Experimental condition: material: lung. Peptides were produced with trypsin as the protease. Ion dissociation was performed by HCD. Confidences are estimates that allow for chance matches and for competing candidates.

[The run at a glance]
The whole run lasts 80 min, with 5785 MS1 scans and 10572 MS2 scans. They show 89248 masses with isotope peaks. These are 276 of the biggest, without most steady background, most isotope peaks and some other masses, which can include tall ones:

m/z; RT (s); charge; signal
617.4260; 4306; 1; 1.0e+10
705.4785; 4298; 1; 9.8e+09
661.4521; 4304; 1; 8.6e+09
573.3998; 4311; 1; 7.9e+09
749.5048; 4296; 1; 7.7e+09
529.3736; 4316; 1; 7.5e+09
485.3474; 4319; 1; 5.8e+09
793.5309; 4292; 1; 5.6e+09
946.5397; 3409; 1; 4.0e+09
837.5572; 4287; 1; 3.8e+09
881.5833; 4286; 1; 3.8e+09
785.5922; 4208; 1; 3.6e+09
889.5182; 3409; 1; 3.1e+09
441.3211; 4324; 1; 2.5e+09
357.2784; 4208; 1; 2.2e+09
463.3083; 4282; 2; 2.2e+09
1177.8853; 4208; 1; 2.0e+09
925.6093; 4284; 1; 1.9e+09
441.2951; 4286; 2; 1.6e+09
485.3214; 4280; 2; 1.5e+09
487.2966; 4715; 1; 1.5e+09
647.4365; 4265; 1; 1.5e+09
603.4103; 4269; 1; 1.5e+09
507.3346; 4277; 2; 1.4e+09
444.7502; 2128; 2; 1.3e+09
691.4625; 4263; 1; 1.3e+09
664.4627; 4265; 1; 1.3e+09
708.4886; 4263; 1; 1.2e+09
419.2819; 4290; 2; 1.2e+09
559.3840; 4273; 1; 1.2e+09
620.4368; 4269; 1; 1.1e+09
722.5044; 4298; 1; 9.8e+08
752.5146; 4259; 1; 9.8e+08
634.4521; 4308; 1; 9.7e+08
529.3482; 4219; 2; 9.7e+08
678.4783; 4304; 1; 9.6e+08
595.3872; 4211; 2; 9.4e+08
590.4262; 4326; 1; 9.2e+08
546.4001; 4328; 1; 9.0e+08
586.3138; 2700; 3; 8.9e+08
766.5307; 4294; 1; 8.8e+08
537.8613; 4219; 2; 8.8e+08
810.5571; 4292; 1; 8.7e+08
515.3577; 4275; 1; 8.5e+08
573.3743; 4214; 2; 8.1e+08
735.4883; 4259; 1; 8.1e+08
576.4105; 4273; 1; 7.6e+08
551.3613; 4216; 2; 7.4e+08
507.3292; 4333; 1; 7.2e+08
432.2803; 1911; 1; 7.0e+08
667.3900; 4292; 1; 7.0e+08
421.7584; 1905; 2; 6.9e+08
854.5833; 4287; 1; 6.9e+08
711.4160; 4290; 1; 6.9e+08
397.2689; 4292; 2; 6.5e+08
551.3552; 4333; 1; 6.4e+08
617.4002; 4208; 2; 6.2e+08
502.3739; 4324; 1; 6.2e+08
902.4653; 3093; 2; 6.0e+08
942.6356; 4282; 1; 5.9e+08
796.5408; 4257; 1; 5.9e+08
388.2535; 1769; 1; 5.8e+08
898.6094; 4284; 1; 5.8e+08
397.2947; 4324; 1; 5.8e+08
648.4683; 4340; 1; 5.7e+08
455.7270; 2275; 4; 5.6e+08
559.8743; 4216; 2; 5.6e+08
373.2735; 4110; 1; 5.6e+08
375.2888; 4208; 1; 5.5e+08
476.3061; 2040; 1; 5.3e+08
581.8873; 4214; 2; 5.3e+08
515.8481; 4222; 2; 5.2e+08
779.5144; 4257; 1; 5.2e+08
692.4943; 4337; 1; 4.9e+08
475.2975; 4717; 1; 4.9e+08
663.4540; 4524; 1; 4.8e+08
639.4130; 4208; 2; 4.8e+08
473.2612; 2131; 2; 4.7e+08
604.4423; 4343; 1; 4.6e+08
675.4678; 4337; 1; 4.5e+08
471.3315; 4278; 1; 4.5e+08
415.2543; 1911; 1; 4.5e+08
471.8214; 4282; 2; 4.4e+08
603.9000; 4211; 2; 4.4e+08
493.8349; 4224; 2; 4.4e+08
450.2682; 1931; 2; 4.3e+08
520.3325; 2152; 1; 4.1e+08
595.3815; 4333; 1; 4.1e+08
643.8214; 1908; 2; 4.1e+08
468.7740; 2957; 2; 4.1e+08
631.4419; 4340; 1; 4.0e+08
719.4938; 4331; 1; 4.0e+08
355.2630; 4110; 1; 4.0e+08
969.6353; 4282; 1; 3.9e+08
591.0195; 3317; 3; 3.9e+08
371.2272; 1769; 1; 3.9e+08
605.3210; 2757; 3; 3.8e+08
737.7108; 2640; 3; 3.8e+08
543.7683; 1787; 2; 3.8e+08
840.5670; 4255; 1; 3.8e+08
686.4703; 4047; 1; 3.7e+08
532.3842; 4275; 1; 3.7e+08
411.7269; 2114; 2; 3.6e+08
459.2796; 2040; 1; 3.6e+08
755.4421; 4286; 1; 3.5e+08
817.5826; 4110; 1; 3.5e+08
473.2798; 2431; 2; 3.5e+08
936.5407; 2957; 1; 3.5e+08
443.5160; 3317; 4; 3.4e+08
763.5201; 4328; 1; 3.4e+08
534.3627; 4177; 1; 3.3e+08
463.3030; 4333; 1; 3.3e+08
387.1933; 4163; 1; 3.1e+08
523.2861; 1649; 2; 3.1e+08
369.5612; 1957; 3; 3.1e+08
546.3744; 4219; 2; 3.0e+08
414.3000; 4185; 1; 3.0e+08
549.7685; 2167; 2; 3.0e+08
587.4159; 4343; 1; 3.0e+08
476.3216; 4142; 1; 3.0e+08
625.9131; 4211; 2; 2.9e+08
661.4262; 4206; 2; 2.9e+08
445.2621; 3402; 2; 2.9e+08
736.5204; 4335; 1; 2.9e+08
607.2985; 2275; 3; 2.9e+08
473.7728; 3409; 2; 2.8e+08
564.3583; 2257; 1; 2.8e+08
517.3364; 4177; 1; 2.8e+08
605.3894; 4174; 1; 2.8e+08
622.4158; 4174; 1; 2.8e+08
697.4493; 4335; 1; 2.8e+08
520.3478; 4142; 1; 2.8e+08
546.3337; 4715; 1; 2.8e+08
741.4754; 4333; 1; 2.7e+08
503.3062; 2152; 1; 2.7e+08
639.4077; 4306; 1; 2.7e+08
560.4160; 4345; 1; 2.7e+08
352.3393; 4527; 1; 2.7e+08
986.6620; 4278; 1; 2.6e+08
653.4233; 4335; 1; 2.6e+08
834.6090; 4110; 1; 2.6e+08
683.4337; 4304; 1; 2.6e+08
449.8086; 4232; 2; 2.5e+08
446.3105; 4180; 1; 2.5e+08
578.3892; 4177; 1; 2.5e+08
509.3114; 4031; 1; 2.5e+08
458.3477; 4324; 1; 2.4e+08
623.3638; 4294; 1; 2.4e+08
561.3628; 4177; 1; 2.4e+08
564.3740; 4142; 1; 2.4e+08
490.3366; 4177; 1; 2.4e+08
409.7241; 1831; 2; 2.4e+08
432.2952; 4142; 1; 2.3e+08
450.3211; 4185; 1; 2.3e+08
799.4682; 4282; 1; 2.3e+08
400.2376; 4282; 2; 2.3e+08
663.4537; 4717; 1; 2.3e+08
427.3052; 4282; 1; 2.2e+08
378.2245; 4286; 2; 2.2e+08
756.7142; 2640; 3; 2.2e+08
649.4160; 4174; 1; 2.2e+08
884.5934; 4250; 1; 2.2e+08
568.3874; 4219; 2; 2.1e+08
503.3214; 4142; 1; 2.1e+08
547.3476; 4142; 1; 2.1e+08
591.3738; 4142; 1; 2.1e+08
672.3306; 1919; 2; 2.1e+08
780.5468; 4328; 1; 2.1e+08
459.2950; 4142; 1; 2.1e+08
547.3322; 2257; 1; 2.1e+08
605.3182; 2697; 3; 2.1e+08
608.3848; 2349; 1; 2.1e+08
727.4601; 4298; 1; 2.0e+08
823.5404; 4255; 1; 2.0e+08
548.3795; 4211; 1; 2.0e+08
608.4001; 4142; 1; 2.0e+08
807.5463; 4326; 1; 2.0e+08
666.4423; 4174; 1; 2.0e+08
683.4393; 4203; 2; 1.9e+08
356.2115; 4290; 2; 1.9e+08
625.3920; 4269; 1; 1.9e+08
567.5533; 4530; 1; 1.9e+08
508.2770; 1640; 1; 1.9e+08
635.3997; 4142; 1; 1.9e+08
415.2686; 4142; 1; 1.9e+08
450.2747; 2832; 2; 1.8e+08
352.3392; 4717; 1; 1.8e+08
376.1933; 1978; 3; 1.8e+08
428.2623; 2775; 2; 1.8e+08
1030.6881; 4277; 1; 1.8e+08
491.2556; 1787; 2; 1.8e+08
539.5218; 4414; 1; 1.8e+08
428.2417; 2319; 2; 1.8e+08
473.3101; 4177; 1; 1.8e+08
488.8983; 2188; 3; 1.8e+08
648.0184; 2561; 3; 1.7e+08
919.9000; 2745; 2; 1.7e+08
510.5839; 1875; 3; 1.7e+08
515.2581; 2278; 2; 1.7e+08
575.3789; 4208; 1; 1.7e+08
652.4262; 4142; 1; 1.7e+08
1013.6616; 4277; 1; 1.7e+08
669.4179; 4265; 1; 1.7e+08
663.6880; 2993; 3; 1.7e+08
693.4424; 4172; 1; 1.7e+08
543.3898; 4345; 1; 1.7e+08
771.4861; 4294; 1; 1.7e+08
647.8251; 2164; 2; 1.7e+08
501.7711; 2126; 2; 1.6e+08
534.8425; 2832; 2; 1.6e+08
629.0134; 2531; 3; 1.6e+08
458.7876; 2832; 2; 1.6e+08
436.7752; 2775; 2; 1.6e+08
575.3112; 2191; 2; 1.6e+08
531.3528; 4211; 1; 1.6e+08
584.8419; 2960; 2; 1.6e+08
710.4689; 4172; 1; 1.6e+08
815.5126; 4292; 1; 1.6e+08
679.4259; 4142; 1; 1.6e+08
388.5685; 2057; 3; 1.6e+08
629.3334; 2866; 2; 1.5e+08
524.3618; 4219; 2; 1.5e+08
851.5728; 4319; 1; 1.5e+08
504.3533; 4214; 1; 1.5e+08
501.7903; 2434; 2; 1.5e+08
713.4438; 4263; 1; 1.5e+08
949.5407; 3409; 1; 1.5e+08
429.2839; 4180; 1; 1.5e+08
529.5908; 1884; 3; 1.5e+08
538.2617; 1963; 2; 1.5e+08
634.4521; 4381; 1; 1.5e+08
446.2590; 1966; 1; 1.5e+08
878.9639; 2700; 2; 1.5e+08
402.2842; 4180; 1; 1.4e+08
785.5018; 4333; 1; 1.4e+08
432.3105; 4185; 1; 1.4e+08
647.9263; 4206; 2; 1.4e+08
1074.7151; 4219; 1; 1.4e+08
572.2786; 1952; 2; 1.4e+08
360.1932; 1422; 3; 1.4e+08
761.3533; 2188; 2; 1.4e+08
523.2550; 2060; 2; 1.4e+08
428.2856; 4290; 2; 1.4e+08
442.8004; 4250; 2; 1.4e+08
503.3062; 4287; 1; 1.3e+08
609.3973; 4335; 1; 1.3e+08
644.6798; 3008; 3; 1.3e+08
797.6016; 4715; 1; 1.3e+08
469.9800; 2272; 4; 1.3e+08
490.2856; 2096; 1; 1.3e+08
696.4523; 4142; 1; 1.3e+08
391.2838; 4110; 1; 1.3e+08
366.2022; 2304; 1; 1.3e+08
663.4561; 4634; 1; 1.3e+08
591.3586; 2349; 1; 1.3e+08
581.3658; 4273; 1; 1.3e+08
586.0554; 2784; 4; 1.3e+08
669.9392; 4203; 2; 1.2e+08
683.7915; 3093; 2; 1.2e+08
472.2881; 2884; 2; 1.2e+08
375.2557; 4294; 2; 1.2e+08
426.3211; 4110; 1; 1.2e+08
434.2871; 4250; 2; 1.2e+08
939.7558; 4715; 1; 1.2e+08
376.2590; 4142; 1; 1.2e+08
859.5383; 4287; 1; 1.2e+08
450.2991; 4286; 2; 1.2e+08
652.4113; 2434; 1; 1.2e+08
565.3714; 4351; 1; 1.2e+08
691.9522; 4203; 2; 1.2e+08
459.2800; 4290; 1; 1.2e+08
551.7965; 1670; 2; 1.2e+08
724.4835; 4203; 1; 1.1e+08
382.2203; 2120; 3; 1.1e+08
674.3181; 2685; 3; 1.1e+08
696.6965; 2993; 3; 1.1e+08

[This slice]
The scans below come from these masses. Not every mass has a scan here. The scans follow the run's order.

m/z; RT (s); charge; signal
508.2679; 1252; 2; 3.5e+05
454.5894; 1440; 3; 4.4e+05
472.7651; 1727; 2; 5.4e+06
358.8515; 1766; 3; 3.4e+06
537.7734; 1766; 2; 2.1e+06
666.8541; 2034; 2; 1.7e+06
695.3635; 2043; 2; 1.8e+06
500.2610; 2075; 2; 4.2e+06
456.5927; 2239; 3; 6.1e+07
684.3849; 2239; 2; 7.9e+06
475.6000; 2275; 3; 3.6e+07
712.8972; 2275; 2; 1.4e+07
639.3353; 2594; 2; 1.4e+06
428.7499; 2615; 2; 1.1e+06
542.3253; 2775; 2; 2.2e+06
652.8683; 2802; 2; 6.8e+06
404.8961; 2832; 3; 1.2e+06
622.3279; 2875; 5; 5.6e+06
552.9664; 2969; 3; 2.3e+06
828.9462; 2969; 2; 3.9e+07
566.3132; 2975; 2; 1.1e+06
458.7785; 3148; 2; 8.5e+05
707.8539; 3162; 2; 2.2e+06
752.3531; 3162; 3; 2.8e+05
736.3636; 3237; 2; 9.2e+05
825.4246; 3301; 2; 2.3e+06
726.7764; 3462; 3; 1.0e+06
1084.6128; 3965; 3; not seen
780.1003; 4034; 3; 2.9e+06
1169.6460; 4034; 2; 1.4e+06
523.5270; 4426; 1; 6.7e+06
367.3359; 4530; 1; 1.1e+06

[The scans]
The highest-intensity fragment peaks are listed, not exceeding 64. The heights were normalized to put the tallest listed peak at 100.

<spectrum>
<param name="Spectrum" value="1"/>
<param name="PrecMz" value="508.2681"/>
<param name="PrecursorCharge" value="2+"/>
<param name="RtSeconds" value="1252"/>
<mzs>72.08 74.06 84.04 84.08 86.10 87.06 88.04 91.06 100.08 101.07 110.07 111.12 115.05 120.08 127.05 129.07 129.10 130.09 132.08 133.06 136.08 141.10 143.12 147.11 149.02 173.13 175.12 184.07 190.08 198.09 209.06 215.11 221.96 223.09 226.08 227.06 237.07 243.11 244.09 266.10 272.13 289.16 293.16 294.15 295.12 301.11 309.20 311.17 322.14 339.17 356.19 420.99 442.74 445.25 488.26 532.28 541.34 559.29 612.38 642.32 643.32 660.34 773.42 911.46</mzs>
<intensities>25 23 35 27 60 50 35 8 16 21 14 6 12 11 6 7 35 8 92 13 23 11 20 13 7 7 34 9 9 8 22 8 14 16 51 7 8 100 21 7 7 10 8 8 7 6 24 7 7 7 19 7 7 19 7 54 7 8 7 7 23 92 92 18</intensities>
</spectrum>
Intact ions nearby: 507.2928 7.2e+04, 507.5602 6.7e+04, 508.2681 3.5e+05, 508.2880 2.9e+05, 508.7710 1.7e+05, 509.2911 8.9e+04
Explained peaks: 72.08 imm V; 84.04 imm Q-NH3; 86.10 imm L/I; 87.06 a1; 101.07 imm Q; 175.12 y1; 215.11 a2; 226.08 b2-NH3; 243.11 b2; 272.13 y2-NH3; 289.16 y2; 339.17 b3-NH3; 356.19 b3; 445.25 y4; 532.28 y5; 642.32 y6-H2O; 643.32 y6-NH3; 660.34 y6; 773.42 y7
Call: NQLQSGVNR [firm]

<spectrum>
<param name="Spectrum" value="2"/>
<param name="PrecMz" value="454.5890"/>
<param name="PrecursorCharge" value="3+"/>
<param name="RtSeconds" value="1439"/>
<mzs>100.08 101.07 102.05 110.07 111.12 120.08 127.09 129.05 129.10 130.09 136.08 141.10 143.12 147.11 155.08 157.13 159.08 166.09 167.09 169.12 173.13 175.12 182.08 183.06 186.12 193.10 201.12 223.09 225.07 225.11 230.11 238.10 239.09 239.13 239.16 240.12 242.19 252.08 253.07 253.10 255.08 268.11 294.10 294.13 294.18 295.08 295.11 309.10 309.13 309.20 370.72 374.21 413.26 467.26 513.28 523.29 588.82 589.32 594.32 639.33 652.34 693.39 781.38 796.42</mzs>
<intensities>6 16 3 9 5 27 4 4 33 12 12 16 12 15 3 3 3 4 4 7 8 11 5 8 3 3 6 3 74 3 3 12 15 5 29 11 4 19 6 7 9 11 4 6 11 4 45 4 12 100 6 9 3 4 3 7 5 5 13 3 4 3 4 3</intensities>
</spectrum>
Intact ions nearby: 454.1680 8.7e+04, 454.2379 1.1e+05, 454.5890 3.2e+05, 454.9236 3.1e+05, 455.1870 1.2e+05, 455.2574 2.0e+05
Explained peaks: 101.07 imm Q; 102.05 imm E; 120.08 imm F; 129.10 y1-H2O; 130.09 y1-NH3; 147.11 y1; 186.12 b1; 294.18 y2; 523.29 y4; 588.82 y10²⁺; 589.32 y10²⁺ iso1; 594.32 y5; 652.34 b5-NH3; 693.39 y6
Call: [+57.0215]-KRPETVATQFK [speculative]; or K[+57.0215]RPETVATQFK [speculative]
The doubt is over which residue is modified.

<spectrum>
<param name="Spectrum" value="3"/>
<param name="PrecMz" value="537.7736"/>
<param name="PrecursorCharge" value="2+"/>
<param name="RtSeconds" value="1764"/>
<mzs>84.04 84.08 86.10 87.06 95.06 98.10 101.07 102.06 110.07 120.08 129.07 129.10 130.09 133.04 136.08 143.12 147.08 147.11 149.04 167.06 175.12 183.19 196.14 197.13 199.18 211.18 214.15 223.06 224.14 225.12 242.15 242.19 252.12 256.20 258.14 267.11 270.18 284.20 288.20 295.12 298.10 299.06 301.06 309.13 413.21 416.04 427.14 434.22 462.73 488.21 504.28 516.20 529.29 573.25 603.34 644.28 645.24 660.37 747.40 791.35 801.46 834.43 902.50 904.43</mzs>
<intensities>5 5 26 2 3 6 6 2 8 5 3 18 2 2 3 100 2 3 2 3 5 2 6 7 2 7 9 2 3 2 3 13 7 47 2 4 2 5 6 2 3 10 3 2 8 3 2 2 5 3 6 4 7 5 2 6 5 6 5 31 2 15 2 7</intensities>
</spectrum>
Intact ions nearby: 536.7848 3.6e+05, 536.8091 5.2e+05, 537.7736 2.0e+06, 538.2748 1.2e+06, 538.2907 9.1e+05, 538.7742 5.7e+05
Explained peaks: 84.04 imm E-H2O; 84.08 imm K-NH3; 86.10 imm L/I; 102.06 imm E; 110.07 imm H; 120.08 imm F; 129.10 y1-H2O; 130.09 y1-NH3; 133.04 imm C(cam); 143.12 a1; 147.11 y1; 256.20 a2; 258.14 y2-H2O; 267.11 internal HE; 284.20 b2; 298.10 internal C[+57.0215]H; 413.21 y3; 427.14 internal C[+57.0215]HE; 516.20 internal FAC[+57.0215]H; 573.25 y4; 644.28 y5; 791.35 y6; 904.43 y7
Call: [+57.0215]-LIFAC[+57.0215]HEK [good]

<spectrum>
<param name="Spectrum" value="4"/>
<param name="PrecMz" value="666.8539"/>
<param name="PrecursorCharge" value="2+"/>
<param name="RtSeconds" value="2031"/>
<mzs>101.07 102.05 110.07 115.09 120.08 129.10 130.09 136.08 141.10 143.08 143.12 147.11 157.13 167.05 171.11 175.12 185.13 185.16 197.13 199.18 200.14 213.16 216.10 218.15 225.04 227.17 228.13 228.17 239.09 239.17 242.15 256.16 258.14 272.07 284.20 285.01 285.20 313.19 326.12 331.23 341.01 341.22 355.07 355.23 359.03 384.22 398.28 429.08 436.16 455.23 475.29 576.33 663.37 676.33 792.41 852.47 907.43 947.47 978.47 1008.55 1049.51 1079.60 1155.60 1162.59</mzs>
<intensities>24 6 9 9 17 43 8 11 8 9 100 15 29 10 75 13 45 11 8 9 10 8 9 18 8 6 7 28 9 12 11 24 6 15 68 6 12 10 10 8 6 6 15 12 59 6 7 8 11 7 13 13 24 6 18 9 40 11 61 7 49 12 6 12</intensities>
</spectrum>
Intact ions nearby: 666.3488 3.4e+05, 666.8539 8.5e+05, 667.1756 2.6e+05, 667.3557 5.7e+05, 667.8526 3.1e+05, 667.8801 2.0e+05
Explained peaks: 102.05 imm E; 115.09 internal AA-CO; 129.10 y1-H2O; 130.09 y1-NH3; 143.08 internal AA; 143.12 a2; 147.11 y1; 157.13 internal LA-CO; 171.11 b2; 185.13 internal LA; 199.18 internal IL-CO; 200.14 y2-H2O; 218.15 y2; 227.17 internal IL; 256.16 internal LAA; 258.14 internal GSI; 284.20 b3; 331.23 y3; 355.23 b4; 475.29 y5; 576.33 y6; 663.37 y7; 792.41 y8; 907.43 y9; 978.47 y10; 1049.51 y11; 1162.59 y12
Call: GILAADESTGSIAK [firm]

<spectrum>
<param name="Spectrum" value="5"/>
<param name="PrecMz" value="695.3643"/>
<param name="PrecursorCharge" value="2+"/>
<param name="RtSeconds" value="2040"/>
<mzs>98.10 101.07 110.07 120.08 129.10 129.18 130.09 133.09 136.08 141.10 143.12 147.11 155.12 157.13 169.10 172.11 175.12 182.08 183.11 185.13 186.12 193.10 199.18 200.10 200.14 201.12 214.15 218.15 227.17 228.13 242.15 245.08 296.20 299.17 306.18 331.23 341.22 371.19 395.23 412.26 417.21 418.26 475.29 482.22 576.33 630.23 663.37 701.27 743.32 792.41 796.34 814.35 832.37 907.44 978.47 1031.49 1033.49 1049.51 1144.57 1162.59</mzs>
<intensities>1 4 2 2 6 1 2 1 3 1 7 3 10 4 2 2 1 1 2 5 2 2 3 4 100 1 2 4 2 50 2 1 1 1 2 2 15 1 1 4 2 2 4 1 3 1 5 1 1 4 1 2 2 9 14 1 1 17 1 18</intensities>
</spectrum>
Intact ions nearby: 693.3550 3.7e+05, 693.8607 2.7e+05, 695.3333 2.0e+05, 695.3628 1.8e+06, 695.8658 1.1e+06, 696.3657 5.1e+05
Against scan 4, this peptide measures about 57.02 Da heavier. Shared peaks include scan 4's y5, y6, y7, y8, y9, y10, y11 and y12. Moved by the same mass: that scan's b2 to 228.13, b3 to 341.22, b4 to 412.26.
Explained peaks: 129.10 y1-H2O; 130.09 y1-NH3; 147.11 y1; 157.13 internal LA-CO; 185.13 internal LA; 199.18 internal IL-CO; 200.14 a2; 201.12 y2-NH3; 218.15 y2; 227.17 internal IL; 228.13 b2; 245.08 internal DE; 331.23 y3; 341.22 b3; 371.19 internal LAAD; 412.26 b4; 418.26 y4; 475.29 y5; 576.33 y6; 663.37 y7; 792.41 y8; 907.44 y9; 978.47 y10; 1031.49 y11-H2O; 1049.51 y11; 1144.57 y12-H2O; 1162.59 y12
Call: [+57.0215]-GILAADESTGSIAK [fair]

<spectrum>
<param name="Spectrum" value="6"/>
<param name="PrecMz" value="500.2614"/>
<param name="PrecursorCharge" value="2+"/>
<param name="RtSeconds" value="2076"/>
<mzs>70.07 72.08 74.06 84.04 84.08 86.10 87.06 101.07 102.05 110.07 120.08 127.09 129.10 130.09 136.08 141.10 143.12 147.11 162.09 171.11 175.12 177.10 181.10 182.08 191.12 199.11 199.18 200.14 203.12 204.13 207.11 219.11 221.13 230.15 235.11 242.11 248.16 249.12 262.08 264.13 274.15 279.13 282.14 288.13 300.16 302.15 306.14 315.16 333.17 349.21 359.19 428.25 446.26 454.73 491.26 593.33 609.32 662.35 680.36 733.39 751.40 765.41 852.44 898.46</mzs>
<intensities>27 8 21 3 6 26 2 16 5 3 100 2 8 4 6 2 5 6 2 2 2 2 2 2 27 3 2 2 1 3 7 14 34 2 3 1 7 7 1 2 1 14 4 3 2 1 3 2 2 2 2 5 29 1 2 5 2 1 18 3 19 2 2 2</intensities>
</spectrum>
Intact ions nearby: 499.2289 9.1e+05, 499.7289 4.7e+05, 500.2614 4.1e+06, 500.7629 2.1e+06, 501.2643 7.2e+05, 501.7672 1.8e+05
Explained peaks: 72.08 imm V; 84.08 imm K-NH3; 86.10 imm L/I; 120.08 imm F; 129.10 y1-H2O; 130.09 y1-NH3; 136.08 imm Y; 147.11 y1; 207.11 a2; 235.11 b2; 264.13 a3; 282.14 internal LE[+57.0215]-H2O; 300.16 internal LE[+57.0215]; 315.16 y2-H2O; 333.17 y2; 428.25 y3-H2O; 446.26 y3; 491.26 prec-H2O²⁺; 609.32 y4; 765.41 y6; 852.44 y7
Call: FSGVYLE[+57.0215]K [fair]

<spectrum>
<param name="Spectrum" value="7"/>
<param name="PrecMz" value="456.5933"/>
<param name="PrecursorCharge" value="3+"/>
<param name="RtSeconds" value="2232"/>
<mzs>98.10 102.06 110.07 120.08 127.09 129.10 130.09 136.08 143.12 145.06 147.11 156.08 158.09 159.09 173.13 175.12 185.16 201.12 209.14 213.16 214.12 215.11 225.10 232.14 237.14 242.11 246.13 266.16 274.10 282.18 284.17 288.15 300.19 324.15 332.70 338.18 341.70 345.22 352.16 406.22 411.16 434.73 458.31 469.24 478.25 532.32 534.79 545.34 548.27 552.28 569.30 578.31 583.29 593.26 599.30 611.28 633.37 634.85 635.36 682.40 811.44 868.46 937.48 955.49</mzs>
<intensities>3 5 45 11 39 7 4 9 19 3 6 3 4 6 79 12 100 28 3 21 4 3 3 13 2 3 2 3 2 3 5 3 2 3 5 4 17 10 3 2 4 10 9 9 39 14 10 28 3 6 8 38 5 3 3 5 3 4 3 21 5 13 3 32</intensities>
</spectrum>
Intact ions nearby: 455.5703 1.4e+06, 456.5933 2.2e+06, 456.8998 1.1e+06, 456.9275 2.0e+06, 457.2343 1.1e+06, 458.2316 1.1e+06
Explained peaks: 102.06 imm E; 110.07 imm H; 145.06 internal SG; 158.09 y1-NH3; 173.13 internal IS-CO; 175.12 y1; 185.16 a2; 201.12 internal IS; 213.16 b2; 215.11 y2-NH3; 225.10 internal HS; 232.14 y2; 274.10 internal SGE; 282.18 b3-H2O; 288.15 internal SLS; 300.19 b3; 332.70 y6-H2O²⁺; 338.18 internal HSI; 341.70 y6²⁺; 345.22 y3; 406.22 y7²⁺; 411.16 internal SGEH; 434.73 y8²⁺; 458.31 y4; 469.24 y9-H2O²⁺; 478.25 y9²⁺; 534.79 y10²⁺; 545.34 y5; 569.30 y11-H2O²⁺; 578.31 y11²⁺; 634.85 y12²⁺; 682.40 y6; 811.44 y7; 868.46 y8; 937.48 y9-H2O; 955.49 y9
Call: VISLSGEHSIIGR [firm]

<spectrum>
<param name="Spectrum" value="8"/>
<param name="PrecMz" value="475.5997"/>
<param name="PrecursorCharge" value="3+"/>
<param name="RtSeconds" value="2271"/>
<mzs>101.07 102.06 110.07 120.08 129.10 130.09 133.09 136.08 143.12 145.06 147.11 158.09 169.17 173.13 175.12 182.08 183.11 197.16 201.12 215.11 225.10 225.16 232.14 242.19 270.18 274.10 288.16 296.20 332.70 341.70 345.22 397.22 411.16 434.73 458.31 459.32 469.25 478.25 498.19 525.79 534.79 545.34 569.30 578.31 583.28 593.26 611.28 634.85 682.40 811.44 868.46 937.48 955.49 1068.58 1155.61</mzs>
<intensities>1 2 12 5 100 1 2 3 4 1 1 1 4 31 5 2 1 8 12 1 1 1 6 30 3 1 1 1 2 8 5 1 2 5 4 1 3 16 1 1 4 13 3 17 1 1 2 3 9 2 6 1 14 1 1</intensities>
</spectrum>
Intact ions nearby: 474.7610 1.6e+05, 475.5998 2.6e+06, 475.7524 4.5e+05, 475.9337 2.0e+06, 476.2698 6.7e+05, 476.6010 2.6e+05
Against scan 7, this peptide measures about 57.02 Da heavier. Recurring here: that scan's y7, y8, y8²⁺, y9, y9²⁺, y10²⁺, y11²⁺ and y12²⁺. Shifted by that mass: scan 7's b2 to 270.18.
Explained peaks: 102.06 imm E; 110.07 imm H; 129.10 a1; 145.06 internal SG; 158.09 y1-NH3; 173.13 internal IS-CO; 175.12 y1; 183.11 internal IS-H2O; 201.12 internal IS; 215.11 y2-NH3; 225.10 internal HS; 232.14 y2; 242.19 a2; 270.18 b2; 274.10 internal SGE; 288.16 internal SLS; 332.70 y6-H2O²⁺; 341.70 y6²⁺; 345.22 y3; 397.22 y7-H2O²⁺; 411.16 internal SGEH; 434.73 y8²⁺; 458.31 y4; 469.25 y9-H2O²⁺; 478.25 y9²⁺; 525.79 y10-H2O²⁺; 534.79 y10²⁺; 545.34 y5; 569.30 y11-H2O²⁺; 578.31 y11²⁺; 634.85 y12²⁺; 682.40 y6; 811.44 y7; 868.46 y8; 937.48 y9-H2O; 955.49 y9; 1068.58 y10; 1155.61 y11
Call: [+57.0215]-VISLSGEHSIIGR [good]

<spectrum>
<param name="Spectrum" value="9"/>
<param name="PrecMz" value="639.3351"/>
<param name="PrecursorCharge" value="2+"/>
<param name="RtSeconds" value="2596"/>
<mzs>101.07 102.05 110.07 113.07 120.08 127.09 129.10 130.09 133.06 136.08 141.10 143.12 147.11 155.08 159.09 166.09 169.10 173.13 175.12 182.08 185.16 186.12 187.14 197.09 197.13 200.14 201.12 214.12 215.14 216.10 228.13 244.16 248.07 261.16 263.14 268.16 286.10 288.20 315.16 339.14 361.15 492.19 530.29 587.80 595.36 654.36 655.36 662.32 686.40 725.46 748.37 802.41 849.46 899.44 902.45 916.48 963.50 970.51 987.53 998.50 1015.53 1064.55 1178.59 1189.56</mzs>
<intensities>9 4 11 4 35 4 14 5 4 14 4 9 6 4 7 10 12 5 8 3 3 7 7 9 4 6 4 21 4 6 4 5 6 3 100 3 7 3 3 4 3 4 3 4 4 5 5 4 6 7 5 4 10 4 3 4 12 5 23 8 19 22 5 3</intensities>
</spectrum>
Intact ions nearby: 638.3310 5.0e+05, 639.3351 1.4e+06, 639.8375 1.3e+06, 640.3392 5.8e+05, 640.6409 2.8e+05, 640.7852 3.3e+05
Explained peaks: 120.08 imm F; 127.09 internal PG-CO; 136.08 imm Y; 155.08 internal PG; 166.09 y1; 186.12 a2; 197.09 b2-NH3; 214.12 b2; 216.10 internal NT; 263.14 y2; 268.16 internal PGL; 315.16 b3; 530.29 y5; 686.40 y6; 748.37 b6; 849.46 y7; 902.45 b8; 963.50 y8; 987.53 a9; 998.50 b9-NH3; 1015.53 b9; 1064.55 y9; 1178.59 y10
Call: VNTNYRPGLPF [firm]

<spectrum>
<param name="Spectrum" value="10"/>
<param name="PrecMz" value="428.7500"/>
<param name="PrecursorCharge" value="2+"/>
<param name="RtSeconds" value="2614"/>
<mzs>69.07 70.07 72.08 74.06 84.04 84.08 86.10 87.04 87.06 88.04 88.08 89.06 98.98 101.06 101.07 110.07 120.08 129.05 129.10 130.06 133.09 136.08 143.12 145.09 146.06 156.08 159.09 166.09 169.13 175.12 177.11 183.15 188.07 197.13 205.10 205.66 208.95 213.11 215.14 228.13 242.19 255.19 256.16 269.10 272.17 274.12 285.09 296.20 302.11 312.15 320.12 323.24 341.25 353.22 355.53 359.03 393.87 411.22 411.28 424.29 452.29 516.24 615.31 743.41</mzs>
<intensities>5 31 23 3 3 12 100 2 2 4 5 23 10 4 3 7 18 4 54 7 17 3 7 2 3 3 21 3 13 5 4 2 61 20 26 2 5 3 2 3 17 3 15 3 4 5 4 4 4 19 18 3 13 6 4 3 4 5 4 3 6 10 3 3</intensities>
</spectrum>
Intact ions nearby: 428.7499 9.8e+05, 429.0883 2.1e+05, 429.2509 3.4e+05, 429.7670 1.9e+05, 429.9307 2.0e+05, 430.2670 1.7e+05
Explained peaks: 70.07 imm P; 72.08 imm V; 84.08 imm K-NH3; 86.10 imm L/I; 88.04 imm D; 159.09 imm W; 205.10 y1; 242.19 b2; 296.20 internal VPV; 302.11 y2-H2O; 312.15 internal PVD; 320.12 y2; 323.24 b3-H2O; 341.25 b3; 411.22 internal VPVD; 424.29 internal KVPV; 516.24 y4; 615.31 y5; 743.41 y6
Call: IKVPVDW [good]

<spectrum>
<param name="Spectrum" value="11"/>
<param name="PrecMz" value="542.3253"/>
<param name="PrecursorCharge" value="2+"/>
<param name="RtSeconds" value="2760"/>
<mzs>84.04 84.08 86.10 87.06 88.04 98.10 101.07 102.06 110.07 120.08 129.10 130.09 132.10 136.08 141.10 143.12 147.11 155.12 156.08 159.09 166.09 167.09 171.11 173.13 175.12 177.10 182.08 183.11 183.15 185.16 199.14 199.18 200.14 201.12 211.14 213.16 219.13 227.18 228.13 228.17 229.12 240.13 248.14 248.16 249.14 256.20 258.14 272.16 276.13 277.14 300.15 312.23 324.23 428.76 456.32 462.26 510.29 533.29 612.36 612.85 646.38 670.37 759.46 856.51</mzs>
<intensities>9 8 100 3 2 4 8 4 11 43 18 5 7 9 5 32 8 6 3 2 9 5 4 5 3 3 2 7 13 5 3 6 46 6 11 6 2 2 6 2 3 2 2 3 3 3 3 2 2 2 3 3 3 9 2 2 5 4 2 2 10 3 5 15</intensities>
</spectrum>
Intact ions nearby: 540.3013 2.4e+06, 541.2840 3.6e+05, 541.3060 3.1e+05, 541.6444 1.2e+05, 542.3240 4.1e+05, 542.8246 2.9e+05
Explained peaks: 84.08 imm K-NH3; 86.10 imm L/I; 87.06 a1; 88.04 imm D; 129.10 y1-H2O; 130.09 y1-NH3; 147.11 y1; 173.13 internal VT-CO; 183.11 internal VT-H2O; 183.15 internal IP-CO; 199.18 internal LL-CO; 200.14 a2; 201.12 internal VT; 211.14 internal IP; 227.18 internal LL; 228.13 b2; 248.16 y2; 258.14 y5-H2O²⁺; 300.15 internal LAD; 324.23 internal IPL; 428.76 y8²⁺; 462.26 y4; 510.29 internal PLLAD; 533.29 y5; 646.38 y6; 759.46 y7; 856.51 y8
Call: NIPLLADVTK [firm]

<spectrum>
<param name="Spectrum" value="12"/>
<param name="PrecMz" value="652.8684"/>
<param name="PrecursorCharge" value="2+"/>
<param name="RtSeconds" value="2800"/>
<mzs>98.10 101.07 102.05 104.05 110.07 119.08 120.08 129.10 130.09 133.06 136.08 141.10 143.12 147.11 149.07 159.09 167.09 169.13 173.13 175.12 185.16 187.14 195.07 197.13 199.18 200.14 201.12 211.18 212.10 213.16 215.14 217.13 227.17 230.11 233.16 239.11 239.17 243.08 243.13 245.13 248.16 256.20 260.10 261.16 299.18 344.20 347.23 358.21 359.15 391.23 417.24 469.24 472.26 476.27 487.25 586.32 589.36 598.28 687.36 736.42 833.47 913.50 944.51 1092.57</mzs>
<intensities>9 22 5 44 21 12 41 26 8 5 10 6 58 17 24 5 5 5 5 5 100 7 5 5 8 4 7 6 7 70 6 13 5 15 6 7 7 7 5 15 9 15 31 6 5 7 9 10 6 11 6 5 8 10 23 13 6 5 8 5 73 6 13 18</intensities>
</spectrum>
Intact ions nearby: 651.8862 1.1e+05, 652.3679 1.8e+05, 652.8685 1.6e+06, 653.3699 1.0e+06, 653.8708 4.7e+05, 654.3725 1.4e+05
Explained peaks: 101.07 imm Q; 102.05 imm E; 104.05 imm M; 120.08 imm F; 129.10 y1-H2O; 130.09 y1-NH3; 147.11 y1; 173.13 internal VT-CO; 185.16 a2; 201.12 internal VT; 213.16 b2; 215.14 internal LE-CO; 217.13 internal PF-CO; 233.16 internal FL-CO; 243.13 internal LE; 245.13 internal PF; 248.16 y2; 260.10 internal MQ; 261.16 internal FL; 344.20 b3; 347.23 y3; 358.21 internal PFL; 417.24 y7²⁺; 476.27 y4; 487.25 internal PFLE; 586.32 internal PFLEV; 589.36 y5; 736.42 y6; 833.47 y7; 944.51 y8-NH3; 1092.57 y9
Call: VIMQPFLEVTK [firm]

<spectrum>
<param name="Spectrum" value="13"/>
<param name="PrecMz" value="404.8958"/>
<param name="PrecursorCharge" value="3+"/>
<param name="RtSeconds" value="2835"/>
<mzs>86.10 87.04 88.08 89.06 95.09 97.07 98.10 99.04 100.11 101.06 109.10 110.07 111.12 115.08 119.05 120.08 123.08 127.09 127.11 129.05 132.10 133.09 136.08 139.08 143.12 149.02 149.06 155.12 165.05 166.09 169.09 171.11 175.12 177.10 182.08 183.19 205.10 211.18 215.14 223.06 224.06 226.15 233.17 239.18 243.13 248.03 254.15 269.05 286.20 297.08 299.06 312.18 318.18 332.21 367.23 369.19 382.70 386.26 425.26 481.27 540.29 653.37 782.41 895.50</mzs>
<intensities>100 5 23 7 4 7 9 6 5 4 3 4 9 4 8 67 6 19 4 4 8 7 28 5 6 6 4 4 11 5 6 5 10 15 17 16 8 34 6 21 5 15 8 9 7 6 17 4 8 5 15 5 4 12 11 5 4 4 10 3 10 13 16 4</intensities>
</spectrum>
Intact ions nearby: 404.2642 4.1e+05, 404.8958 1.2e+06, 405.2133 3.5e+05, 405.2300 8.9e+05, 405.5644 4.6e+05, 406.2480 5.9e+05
Explained peaks: 86.10 imm L/I; 110.07 imm H; 120.08 imm F; 143.12 a2; 171.11 b2; 175.12 y1; 312.18 y2; 318.18 b3; 382.70 y6-H2O²⁺; 425.26 y3; 540.29 y4; 653.37 y5; 782.41 y6; 895.50 y7
Call: LGFLELDLHR [firm]

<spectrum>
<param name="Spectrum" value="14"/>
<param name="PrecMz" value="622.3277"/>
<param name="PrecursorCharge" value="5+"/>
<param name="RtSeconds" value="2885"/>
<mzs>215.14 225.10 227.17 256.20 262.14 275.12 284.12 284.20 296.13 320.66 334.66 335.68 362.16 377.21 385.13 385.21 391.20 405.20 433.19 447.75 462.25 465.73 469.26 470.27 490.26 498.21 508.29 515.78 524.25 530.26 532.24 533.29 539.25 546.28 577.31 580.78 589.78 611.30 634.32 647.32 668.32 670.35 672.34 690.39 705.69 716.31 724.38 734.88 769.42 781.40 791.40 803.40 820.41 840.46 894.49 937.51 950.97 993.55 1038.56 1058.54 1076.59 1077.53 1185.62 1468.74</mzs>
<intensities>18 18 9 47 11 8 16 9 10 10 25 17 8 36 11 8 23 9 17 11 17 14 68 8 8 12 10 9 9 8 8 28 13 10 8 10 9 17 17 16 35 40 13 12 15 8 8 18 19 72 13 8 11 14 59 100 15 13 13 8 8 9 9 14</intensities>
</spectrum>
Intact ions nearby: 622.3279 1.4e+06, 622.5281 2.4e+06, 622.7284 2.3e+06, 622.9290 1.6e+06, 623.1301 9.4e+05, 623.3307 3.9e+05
Explained peaks: 215.14 internal TL; 225.10 internal SH; 227.17 internal LL; 256.20 a2; 262.14 y2; 275.12 internal HH; 284.12 internal PAD; 284.20 b2; 296.13 internal ASH; 334.66 b5²⁺; 335.68 y6²⁺; 362.16 internal SHH; 385.13 internal SHC[+57.0215]; 385.21 y7²⁺; 391.20 b6²⁺; 433.19 internal ASHH; 447.75 b7²⁺; 462.25 y4; 469.26 y9²⁺; 498.21 internal LSHC[+57.0215]; 508.29 b4; 532.24 internal PADFT; 533.29 y5; 634.32 y18³⁺; 668.32 b5; 670.35 y6; 705.69 y20³⁺; 724.38 b19³⁺; 734.88 y14²⁺; 769.42 y7; 781.40 b6; 803.40 y15²⁺; 840.46 y8; 894.49 b7; 937.51 y9; 950.97 y18²⁺; 993.55 b8; 1038.56 y10; 1076.59 b9-H2O; 1185.62 y11; 1468.74 y14
Call: [+57.0215]-LLSHC[+57.0215]LLVTLASHHPADFTPAVHASLDK [fair]; or LLSH[+57.0215]C[+57.0215]LLVTLASHHPADFTPAVHASLDK [speculative]
The doubt is over which residue is modified.

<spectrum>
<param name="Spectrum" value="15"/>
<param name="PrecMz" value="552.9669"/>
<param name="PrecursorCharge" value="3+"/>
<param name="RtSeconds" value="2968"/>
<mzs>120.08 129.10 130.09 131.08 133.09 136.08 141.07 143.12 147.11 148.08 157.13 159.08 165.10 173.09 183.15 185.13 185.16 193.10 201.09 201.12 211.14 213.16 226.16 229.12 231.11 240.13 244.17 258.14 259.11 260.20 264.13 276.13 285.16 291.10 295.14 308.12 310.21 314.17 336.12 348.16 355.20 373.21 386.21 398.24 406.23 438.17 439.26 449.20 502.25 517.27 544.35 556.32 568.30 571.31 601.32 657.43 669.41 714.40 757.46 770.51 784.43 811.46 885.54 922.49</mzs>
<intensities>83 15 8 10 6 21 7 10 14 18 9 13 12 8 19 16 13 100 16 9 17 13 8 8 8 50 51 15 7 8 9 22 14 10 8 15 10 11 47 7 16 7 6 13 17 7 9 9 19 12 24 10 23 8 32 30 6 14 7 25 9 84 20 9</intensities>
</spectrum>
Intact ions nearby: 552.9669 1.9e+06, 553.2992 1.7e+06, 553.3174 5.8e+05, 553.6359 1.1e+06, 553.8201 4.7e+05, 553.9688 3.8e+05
Explained peaks: 120.08 imm F; 129.10 y1-H2O; 130.09 y1-NH3; 131.08 a2; 141.07 b2-H2O; 147.11 y1; 159.08 b2; 226.16 y2-H2O; 240.13 b3-H2O; 244.17 y2; 258.14 b3; 310.21 internal PLV; 314.17 internal LAE; 348.16 internal AEF; 355.20 y3-H2O; 373.21 y3; 406.23 y7²⁺; 439.26 internal PLVE; 502.25 y4; 568.30 internal PLVEE; 571.31 b6; 601.32 y5; 714.40 y6; 811.46 y7; 922.49 y8-NH3
Call: GTVLAEFQPLVEEPK [firm]

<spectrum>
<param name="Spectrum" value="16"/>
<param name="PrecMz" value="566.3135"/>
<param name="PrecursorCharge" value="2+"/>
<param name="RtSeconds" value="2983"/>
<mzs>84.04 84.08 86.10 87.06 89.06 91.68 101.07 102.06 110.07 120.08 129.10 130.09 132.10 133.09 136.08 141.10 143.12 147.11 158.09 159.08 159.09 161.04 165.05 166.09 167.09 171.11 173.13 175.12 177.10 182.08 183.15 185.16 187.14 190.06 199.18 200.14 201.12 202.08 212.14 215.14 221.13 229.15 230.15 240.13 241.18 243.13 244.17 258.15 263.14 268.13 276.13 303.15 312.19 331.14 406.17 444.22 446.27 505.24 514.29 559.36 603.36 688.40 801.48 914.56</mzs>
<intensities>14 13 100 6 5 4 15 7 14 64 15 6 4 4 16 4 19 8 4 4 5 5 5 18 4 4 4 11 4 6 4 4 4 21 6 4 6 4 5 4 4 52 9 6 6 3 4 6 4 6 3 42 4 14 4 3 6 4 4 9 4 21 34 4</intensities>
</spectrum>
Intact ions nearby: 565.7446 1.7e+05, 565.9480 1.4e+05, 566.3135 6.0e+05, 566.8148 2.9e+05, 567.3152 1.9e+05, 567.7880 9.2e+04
Explained peaks: 84.04 imm E-H2O; 86.10 imm L/I; 102.06 imm E; 158.09 y1-NH3; 175.12 y1; 190.06 a2; 303.15 a3; 331.14 b3; 444.22 b4; 446.27 y4; 559.36 y5; 688.40 y6; 801.48 y7; 914.56 y8
Call: GC[+57.0215]LIEILASR [firm]

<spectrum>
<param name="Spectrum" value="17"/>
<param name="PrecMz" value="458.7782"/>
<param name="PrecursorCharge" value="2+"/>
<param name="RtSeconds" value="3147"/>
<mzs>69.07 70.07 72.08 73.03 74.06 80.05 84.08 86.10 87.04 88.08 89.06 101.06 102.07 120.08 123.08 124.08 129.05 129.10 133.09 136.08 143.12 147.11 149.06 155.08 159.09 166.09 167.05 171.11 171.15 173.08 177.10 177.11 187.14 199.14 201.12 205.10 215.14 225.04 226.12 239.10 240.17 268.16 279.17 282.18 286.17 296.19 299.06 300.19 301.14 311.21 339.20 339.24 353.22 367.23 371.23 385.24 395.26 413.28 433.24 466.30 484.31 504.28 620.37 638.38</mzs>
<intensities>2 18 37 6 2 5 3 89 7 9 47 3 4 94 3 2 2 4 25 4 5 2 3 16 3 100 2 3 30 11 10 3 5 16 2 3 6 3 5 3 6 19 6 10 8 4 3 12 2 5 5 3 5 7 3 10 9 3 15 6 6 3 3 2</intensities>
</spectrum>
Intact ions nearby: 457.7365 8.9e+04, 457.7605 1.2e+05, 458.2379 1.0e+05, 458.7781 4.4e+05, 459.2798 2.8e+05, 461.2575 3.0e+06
Explained peaks: 70.07 imm P; 72.08 imm V; 74.06 imm T; 86.10 imm L/I; 120.08 imm F; 143.12 internal GL-CO; 155.08 internal PG; 166.09 y1; 171.11 internal GL; 171.15 a2; 187.14 internal TI-CO; 199.14 b2; 201.12 internal VT; 215.14 internal TI; 226.12 internal APG; 268.16 internal PGL; 279.17 y2; 282.18 b3-H2O; 286.17 internal TIA; 300.19 b3; 339.20 internal IAPG; 385.24 internal VTIA; 395.26 b4-H2O; 413.28 b4; 433.24 y4; 466.30 b5-H2O; 484.31 b5; 504.28 y5; 620.37 b7-H2O; 638.38 b7
Call: VVTIAPGLF [firm]

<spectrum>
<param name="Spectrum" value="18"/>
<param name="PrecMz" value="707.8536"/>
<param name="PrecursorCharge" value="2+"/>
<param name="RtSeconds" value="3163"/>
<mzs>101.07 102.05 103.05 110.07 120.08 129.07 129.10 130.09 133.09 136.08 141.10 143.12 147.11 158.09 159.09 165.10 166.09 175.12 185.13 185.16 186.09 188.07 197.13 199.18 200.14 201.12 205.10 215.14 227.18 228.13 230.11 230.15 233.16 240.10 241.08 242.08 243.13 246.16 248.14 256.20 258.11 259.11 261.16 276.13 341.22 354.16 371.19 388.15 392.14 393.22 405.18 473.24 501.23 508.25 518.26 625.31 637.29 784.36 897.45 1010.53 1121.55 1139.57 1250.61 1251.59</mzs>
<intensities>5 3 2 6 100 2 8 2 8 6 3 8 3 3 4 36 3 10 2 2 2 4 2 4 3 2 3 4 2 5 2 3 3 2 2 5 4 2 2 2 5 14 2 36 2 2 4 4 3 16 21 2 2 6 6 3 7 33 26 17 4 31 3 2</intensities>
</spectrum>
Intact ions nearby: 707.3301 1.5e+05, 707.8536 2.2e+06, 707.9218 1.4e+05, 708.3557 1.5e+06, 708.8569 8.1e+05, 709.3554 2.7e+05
Explained peaks: 101.07 imm Q; 102.05 imm E; 120.08 imm F; 158.09 y1-NH3; 175.12 y1; 199.18 internal LI-CO; 215.14 internal EL-CO; 227.18 internal LI; 230.11 internal QE-CO; 233.16 internal IF-CO; 240.10 internal QE-H2O; 243.13 internal EL; 246.16 y2; 248.14 a2; 258.11 internal QE; 259.11 b2-NH3; 261.16 internal IF; 276.13 b2; 371.19 internal QEL; 388.15 b3-NH3; 392.14 internal FED; 393.22 y3; 405.18 b3; 501.23 b4-NH3; 508.25 y4; 518.26 b4; 625.31 y10-H2O²⁺; 637.29 y5; 784.36 y6; 897.45 y7; 1010.53 y8; 1121.55 y9-H2O; 1139.57 y9; 1250.61 y10-NH3
Call: FQELIFEDFAR [firm]

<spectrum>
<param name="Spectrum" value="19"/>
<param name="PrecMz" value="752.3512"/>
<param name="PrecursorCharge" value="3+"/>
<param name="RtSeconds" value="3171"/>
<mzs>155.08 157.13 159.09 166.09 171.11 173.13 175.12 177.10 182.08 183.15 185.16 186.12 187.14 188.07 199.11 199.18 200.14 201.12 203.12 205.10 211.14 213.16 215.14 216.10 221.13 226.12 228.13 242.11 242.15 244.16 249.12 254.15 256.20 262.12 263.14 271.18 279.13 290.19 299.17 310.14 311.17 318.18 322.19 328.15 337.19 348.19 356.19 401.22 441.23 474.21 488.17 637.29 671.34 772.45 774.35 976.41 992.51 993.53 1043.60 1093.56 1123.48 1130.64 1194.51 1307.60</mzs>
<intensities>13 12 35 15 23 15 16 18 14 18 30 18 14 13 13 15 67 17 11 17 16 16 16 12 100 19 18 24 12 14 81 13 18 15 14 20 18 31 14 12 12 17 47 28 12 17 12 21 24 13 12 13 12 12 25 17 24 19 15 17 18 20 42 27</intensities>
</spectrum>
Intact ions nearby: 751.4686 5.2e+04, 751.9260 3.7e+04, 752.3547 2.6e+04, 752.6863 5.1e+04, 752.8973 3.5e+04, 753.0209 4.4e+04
Explained peaks: 175.12 y1; 221.13 a2; 249.12 b2; 310.14 internal PTE-H2O; 322.19 y2; 328.15 internal PTE; 348.19 b3; 441.23 internal PTEI; 637.29 y5; 774.35 y6; 976.41 y8; 1123.48 y9; 1194.51 y10; 1307.60 y11
Call: TFVC[+57.0215]PTEIIAFSDHAEDFR [firm]

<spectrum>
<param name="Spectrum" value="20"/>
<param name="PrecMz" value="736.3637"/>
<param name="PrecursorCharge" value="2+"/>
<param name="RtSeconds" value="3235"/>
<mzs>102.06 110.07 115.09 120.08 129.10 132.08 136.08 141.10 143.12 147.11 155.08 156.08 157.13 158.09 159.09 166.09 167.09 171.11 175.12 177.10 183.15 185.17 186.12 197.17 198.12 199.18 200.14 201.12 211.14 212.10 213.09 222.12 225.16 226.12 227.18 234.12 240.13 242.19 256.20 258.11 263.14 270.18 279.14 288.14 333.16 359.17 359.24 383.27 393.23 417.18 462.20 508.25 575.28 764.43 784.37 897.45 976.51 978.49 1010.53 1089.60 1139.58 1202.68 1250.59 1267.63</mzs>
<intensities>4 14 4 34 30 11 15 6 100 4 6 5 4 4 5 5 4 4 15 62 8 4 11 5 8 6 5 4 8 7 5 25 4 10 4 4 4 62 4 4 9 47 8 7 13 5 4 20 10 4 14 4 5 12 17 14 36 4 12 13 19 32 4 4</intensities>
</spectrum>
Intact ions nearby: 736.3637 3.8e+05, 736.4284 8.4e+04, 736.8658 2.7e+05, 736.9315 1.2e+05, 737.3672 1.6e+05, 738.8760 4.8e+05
Compared with scan 18, this peptide measures about 57.02 Da heavier. The peaks in common include that scan's y1, y3, y4, y6, y7, y8 and y9. Moved by the same mass: scan 18's b2 to 333.16, b3 to 462.20, b4 to 575.28.
Explained peaks: 102.06 imm E; 120.08 imm F; 158.09 y1-NH3; 175.12 y1; 177.10 a1; 333.16 b2; 393.23 y3; 462.20 b3; 508.25 y4; 575.28 b4; 784.37 y6; 897.45 y7; 1010.53 y8; 1139.58 y9; 1267.63 y10
Call: [+57.0215]-FQELIFEDFAR [good]

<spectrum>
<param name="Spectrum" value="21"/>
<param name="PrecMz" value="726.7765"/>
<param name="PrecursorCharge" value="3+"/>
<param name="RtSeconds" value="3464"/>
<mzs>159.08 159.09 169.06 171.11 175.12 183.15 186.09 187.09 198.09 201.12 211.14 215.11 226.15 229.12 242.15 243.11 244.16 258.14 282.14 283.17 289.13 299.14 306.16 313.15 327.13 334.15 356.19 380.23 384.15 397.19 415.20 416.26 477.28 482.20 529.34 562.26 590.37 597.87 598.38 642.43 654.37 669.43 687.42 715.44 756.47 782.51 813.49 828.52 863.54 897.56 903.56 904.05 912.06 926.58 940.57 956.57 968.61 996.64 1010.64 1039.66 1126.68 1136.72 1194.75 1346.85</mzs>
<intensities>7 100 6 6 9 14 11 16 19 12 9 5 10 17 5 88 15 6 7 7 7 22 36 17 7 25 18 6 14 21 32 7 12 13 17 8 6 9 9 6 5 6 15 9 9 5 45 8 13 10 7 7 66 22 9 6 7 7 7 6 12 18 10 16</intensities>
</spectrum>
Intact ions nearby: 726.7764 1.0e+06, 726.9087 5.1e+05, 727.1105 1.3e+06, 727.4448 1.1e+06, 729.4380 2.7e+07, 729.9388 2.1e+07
Explained peaks: 175.12 y1; 215.11 a2; 243.11 b2; 283.17 internal GPK; 356.19 b3; 380.23 internal PGPK; 416.26 y3; 477.28 internal PPGPK; 529.34 y4; 590.37 internal PGPKPL; 642.43 y5; 756.47 y6; 813.49 y7; 863.54 y16²⁺; 912.06 y17²⁺; 926.58 y8; 968.61 y18²⁺; 1039.66 y9; 1136.72 y10; 1346.85 y12
Call: [+57.0215]-GQLPPGPKPLPILGNLLQLR [fair]

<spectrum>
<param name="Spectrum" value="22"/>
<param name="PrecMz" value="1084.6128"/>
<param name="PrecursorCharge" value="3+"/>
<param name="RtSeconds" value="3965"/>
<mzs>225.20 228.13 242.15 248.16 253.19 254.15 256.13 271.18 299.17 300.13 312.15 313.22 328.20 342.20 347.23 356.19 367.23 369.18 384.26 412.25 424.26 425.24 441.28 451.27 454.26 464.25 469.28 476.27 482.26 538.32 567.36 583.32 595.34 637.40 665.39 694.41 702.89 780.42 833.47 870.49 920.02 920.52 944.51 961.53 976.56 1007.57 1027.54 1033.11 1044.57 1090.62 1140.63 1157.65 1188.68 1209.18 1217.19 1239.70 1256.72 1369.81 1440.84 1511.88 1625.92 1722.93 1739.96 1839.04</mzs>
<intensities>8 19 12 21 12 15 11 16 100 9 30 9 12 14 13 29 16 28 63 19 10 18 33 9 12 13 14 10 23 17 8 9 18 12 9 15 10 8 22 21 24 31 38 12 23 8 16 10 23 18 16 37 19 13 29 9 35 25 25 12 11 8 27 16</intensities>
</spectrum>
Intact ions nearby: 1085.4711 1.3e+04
Explained peaks: 271.18 y2-NH3; 833.47 b8; 976.56 y19²⁺; 1209.18 y24²⁺
Call: YVVVTGITPTPLGEGKSTTTIGLVQALGAHLR selected as M+2 [tentative]

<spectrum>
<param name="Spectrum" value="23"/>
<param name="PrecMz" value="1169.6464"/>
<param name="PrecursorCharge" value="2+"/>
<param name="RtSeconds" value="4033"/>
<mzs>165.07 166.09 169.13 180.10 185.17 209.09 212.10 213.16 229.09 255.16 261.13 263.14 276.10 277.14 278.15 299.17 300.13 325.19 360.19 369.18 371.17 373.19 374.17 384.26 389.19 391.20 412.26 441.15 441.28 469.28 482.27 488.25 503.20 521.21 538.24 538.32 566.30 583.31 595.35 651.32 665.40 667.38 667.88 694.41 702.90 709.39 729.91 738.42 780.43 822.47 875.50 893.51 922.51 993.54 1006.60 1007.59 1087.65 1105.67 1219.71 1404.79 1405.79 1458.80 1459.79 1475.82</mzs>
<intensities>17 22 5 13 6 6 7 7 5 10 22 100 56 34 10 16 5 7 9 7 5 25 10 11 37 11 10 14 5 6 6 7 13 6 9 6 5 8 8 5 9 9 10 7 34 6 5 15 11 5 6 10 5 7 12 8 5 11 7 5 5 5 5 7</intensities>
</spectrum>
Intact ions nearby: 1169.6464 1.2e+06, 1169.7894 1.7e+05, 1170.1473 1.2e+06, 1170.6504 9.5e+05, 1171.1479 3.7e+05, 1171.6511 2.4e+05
Explained peaks: 166.09 y1; 263.14 y2; 299.17 b4; 300.13 internal NNA; 325.19 internal GIGP; 360.19 internal VIM[+15.9949]; 369.18 internal GPVD; 371.17 internal NNAA; 373.19 y3-H2O; 374.17 y3-NH3; 384.26 a5; 389.19 internal IM[+15.9949]Q; 391.20 y3; 412.26 b5; 441.28 a6; 469.28 b6; 488.25 internal VIM[+15.9949]Q; 521.21 y4-NH3; 538.24 y4; 538.32 internal PVDLL; 651.32 y5; 665.40 b8; 780.43 b9; 875.50 b10-H2O; 893.51 b10; 1006.60 b11; 1087.65 b12-H2O; 1105.67 b12; 1219.71 b13; 1404.79 b15; 1405.79 b15 iso1; 1458.80 b16-NH3; 1475.82 b16
Call: ALGGIGPVDLLVNNAALVIM[+15.9949]QPF [firm]

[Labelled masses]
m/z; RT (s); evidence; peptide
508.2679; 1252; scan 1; NQLQSGVNR
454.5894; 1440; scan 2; [+57.0215]-KRPETVATQFK (only a guess)
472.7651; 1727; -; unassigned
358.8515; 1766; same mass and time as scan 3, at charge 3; [+57.0215]-LIFAC[+57.0215]HEK
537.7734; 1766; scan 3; [+57.0215]-LIFAC[+57.0215]HEK
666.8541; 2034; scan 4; GILAADESTGSIAK
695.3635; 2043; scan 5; [+57.0215]-GILAADESTGSIAK (uncertain)
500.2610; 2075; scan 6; FSGVYLE[+57.0215]K (uncertain)
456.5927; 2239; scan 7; VISLSGEHSIIGR
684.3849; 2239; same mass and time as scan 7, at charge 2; VISLSGEHSIIGR
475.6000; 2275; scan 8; [+57.0215]-VISLSGEHSIIGR
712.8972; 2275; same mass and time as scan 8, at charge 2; [+57.0215]-VISLSGEHSIIGR
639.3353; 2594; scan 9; VNTNYRPGLPF
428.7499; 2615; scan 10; IKVPVDW
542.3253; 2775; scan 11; NIPLLADVTK
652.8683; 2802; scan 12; VIMQPFLEVTK
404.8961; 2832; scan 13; LGFLELDLHR
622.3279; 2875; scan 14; [+57.0215]-LLSHC[+57.0215]LLVTLASHHPADFTPAVHASLDK (uncertain)
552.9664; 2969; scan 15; GTVLAEFQPLVEEPK
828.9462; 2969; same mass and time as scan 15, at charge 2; GTVLAEFQPLVEEPK
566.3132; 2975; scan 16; GC[+57.0215]LIEILASR
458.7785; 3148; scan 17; VVTIAPGLF
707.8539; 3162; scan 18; FQELIFEDFAR
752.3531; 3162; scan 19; TFVC[+57.0215]PTEIIAFSDHAEDFR
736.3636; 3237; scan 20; [+57.0215]-FQELIFEDFAR
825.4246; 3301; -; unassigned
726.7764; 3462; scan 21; [+57.0215]-GQLPPGPKPLPILGNLLQLR (uncertain)
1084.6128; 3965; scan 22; YVVVTGITPTPLGEGKSTTTIGLVQALGAHLR selected as M+2 (only a guess)
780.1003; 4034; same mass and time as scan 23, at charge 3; ALGGIGPVDLLVNNAALVIM[+15.9949]QPF
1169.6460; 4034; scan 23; ALGGIGPVDLLVNNAALVIM[+15.9949]QPF
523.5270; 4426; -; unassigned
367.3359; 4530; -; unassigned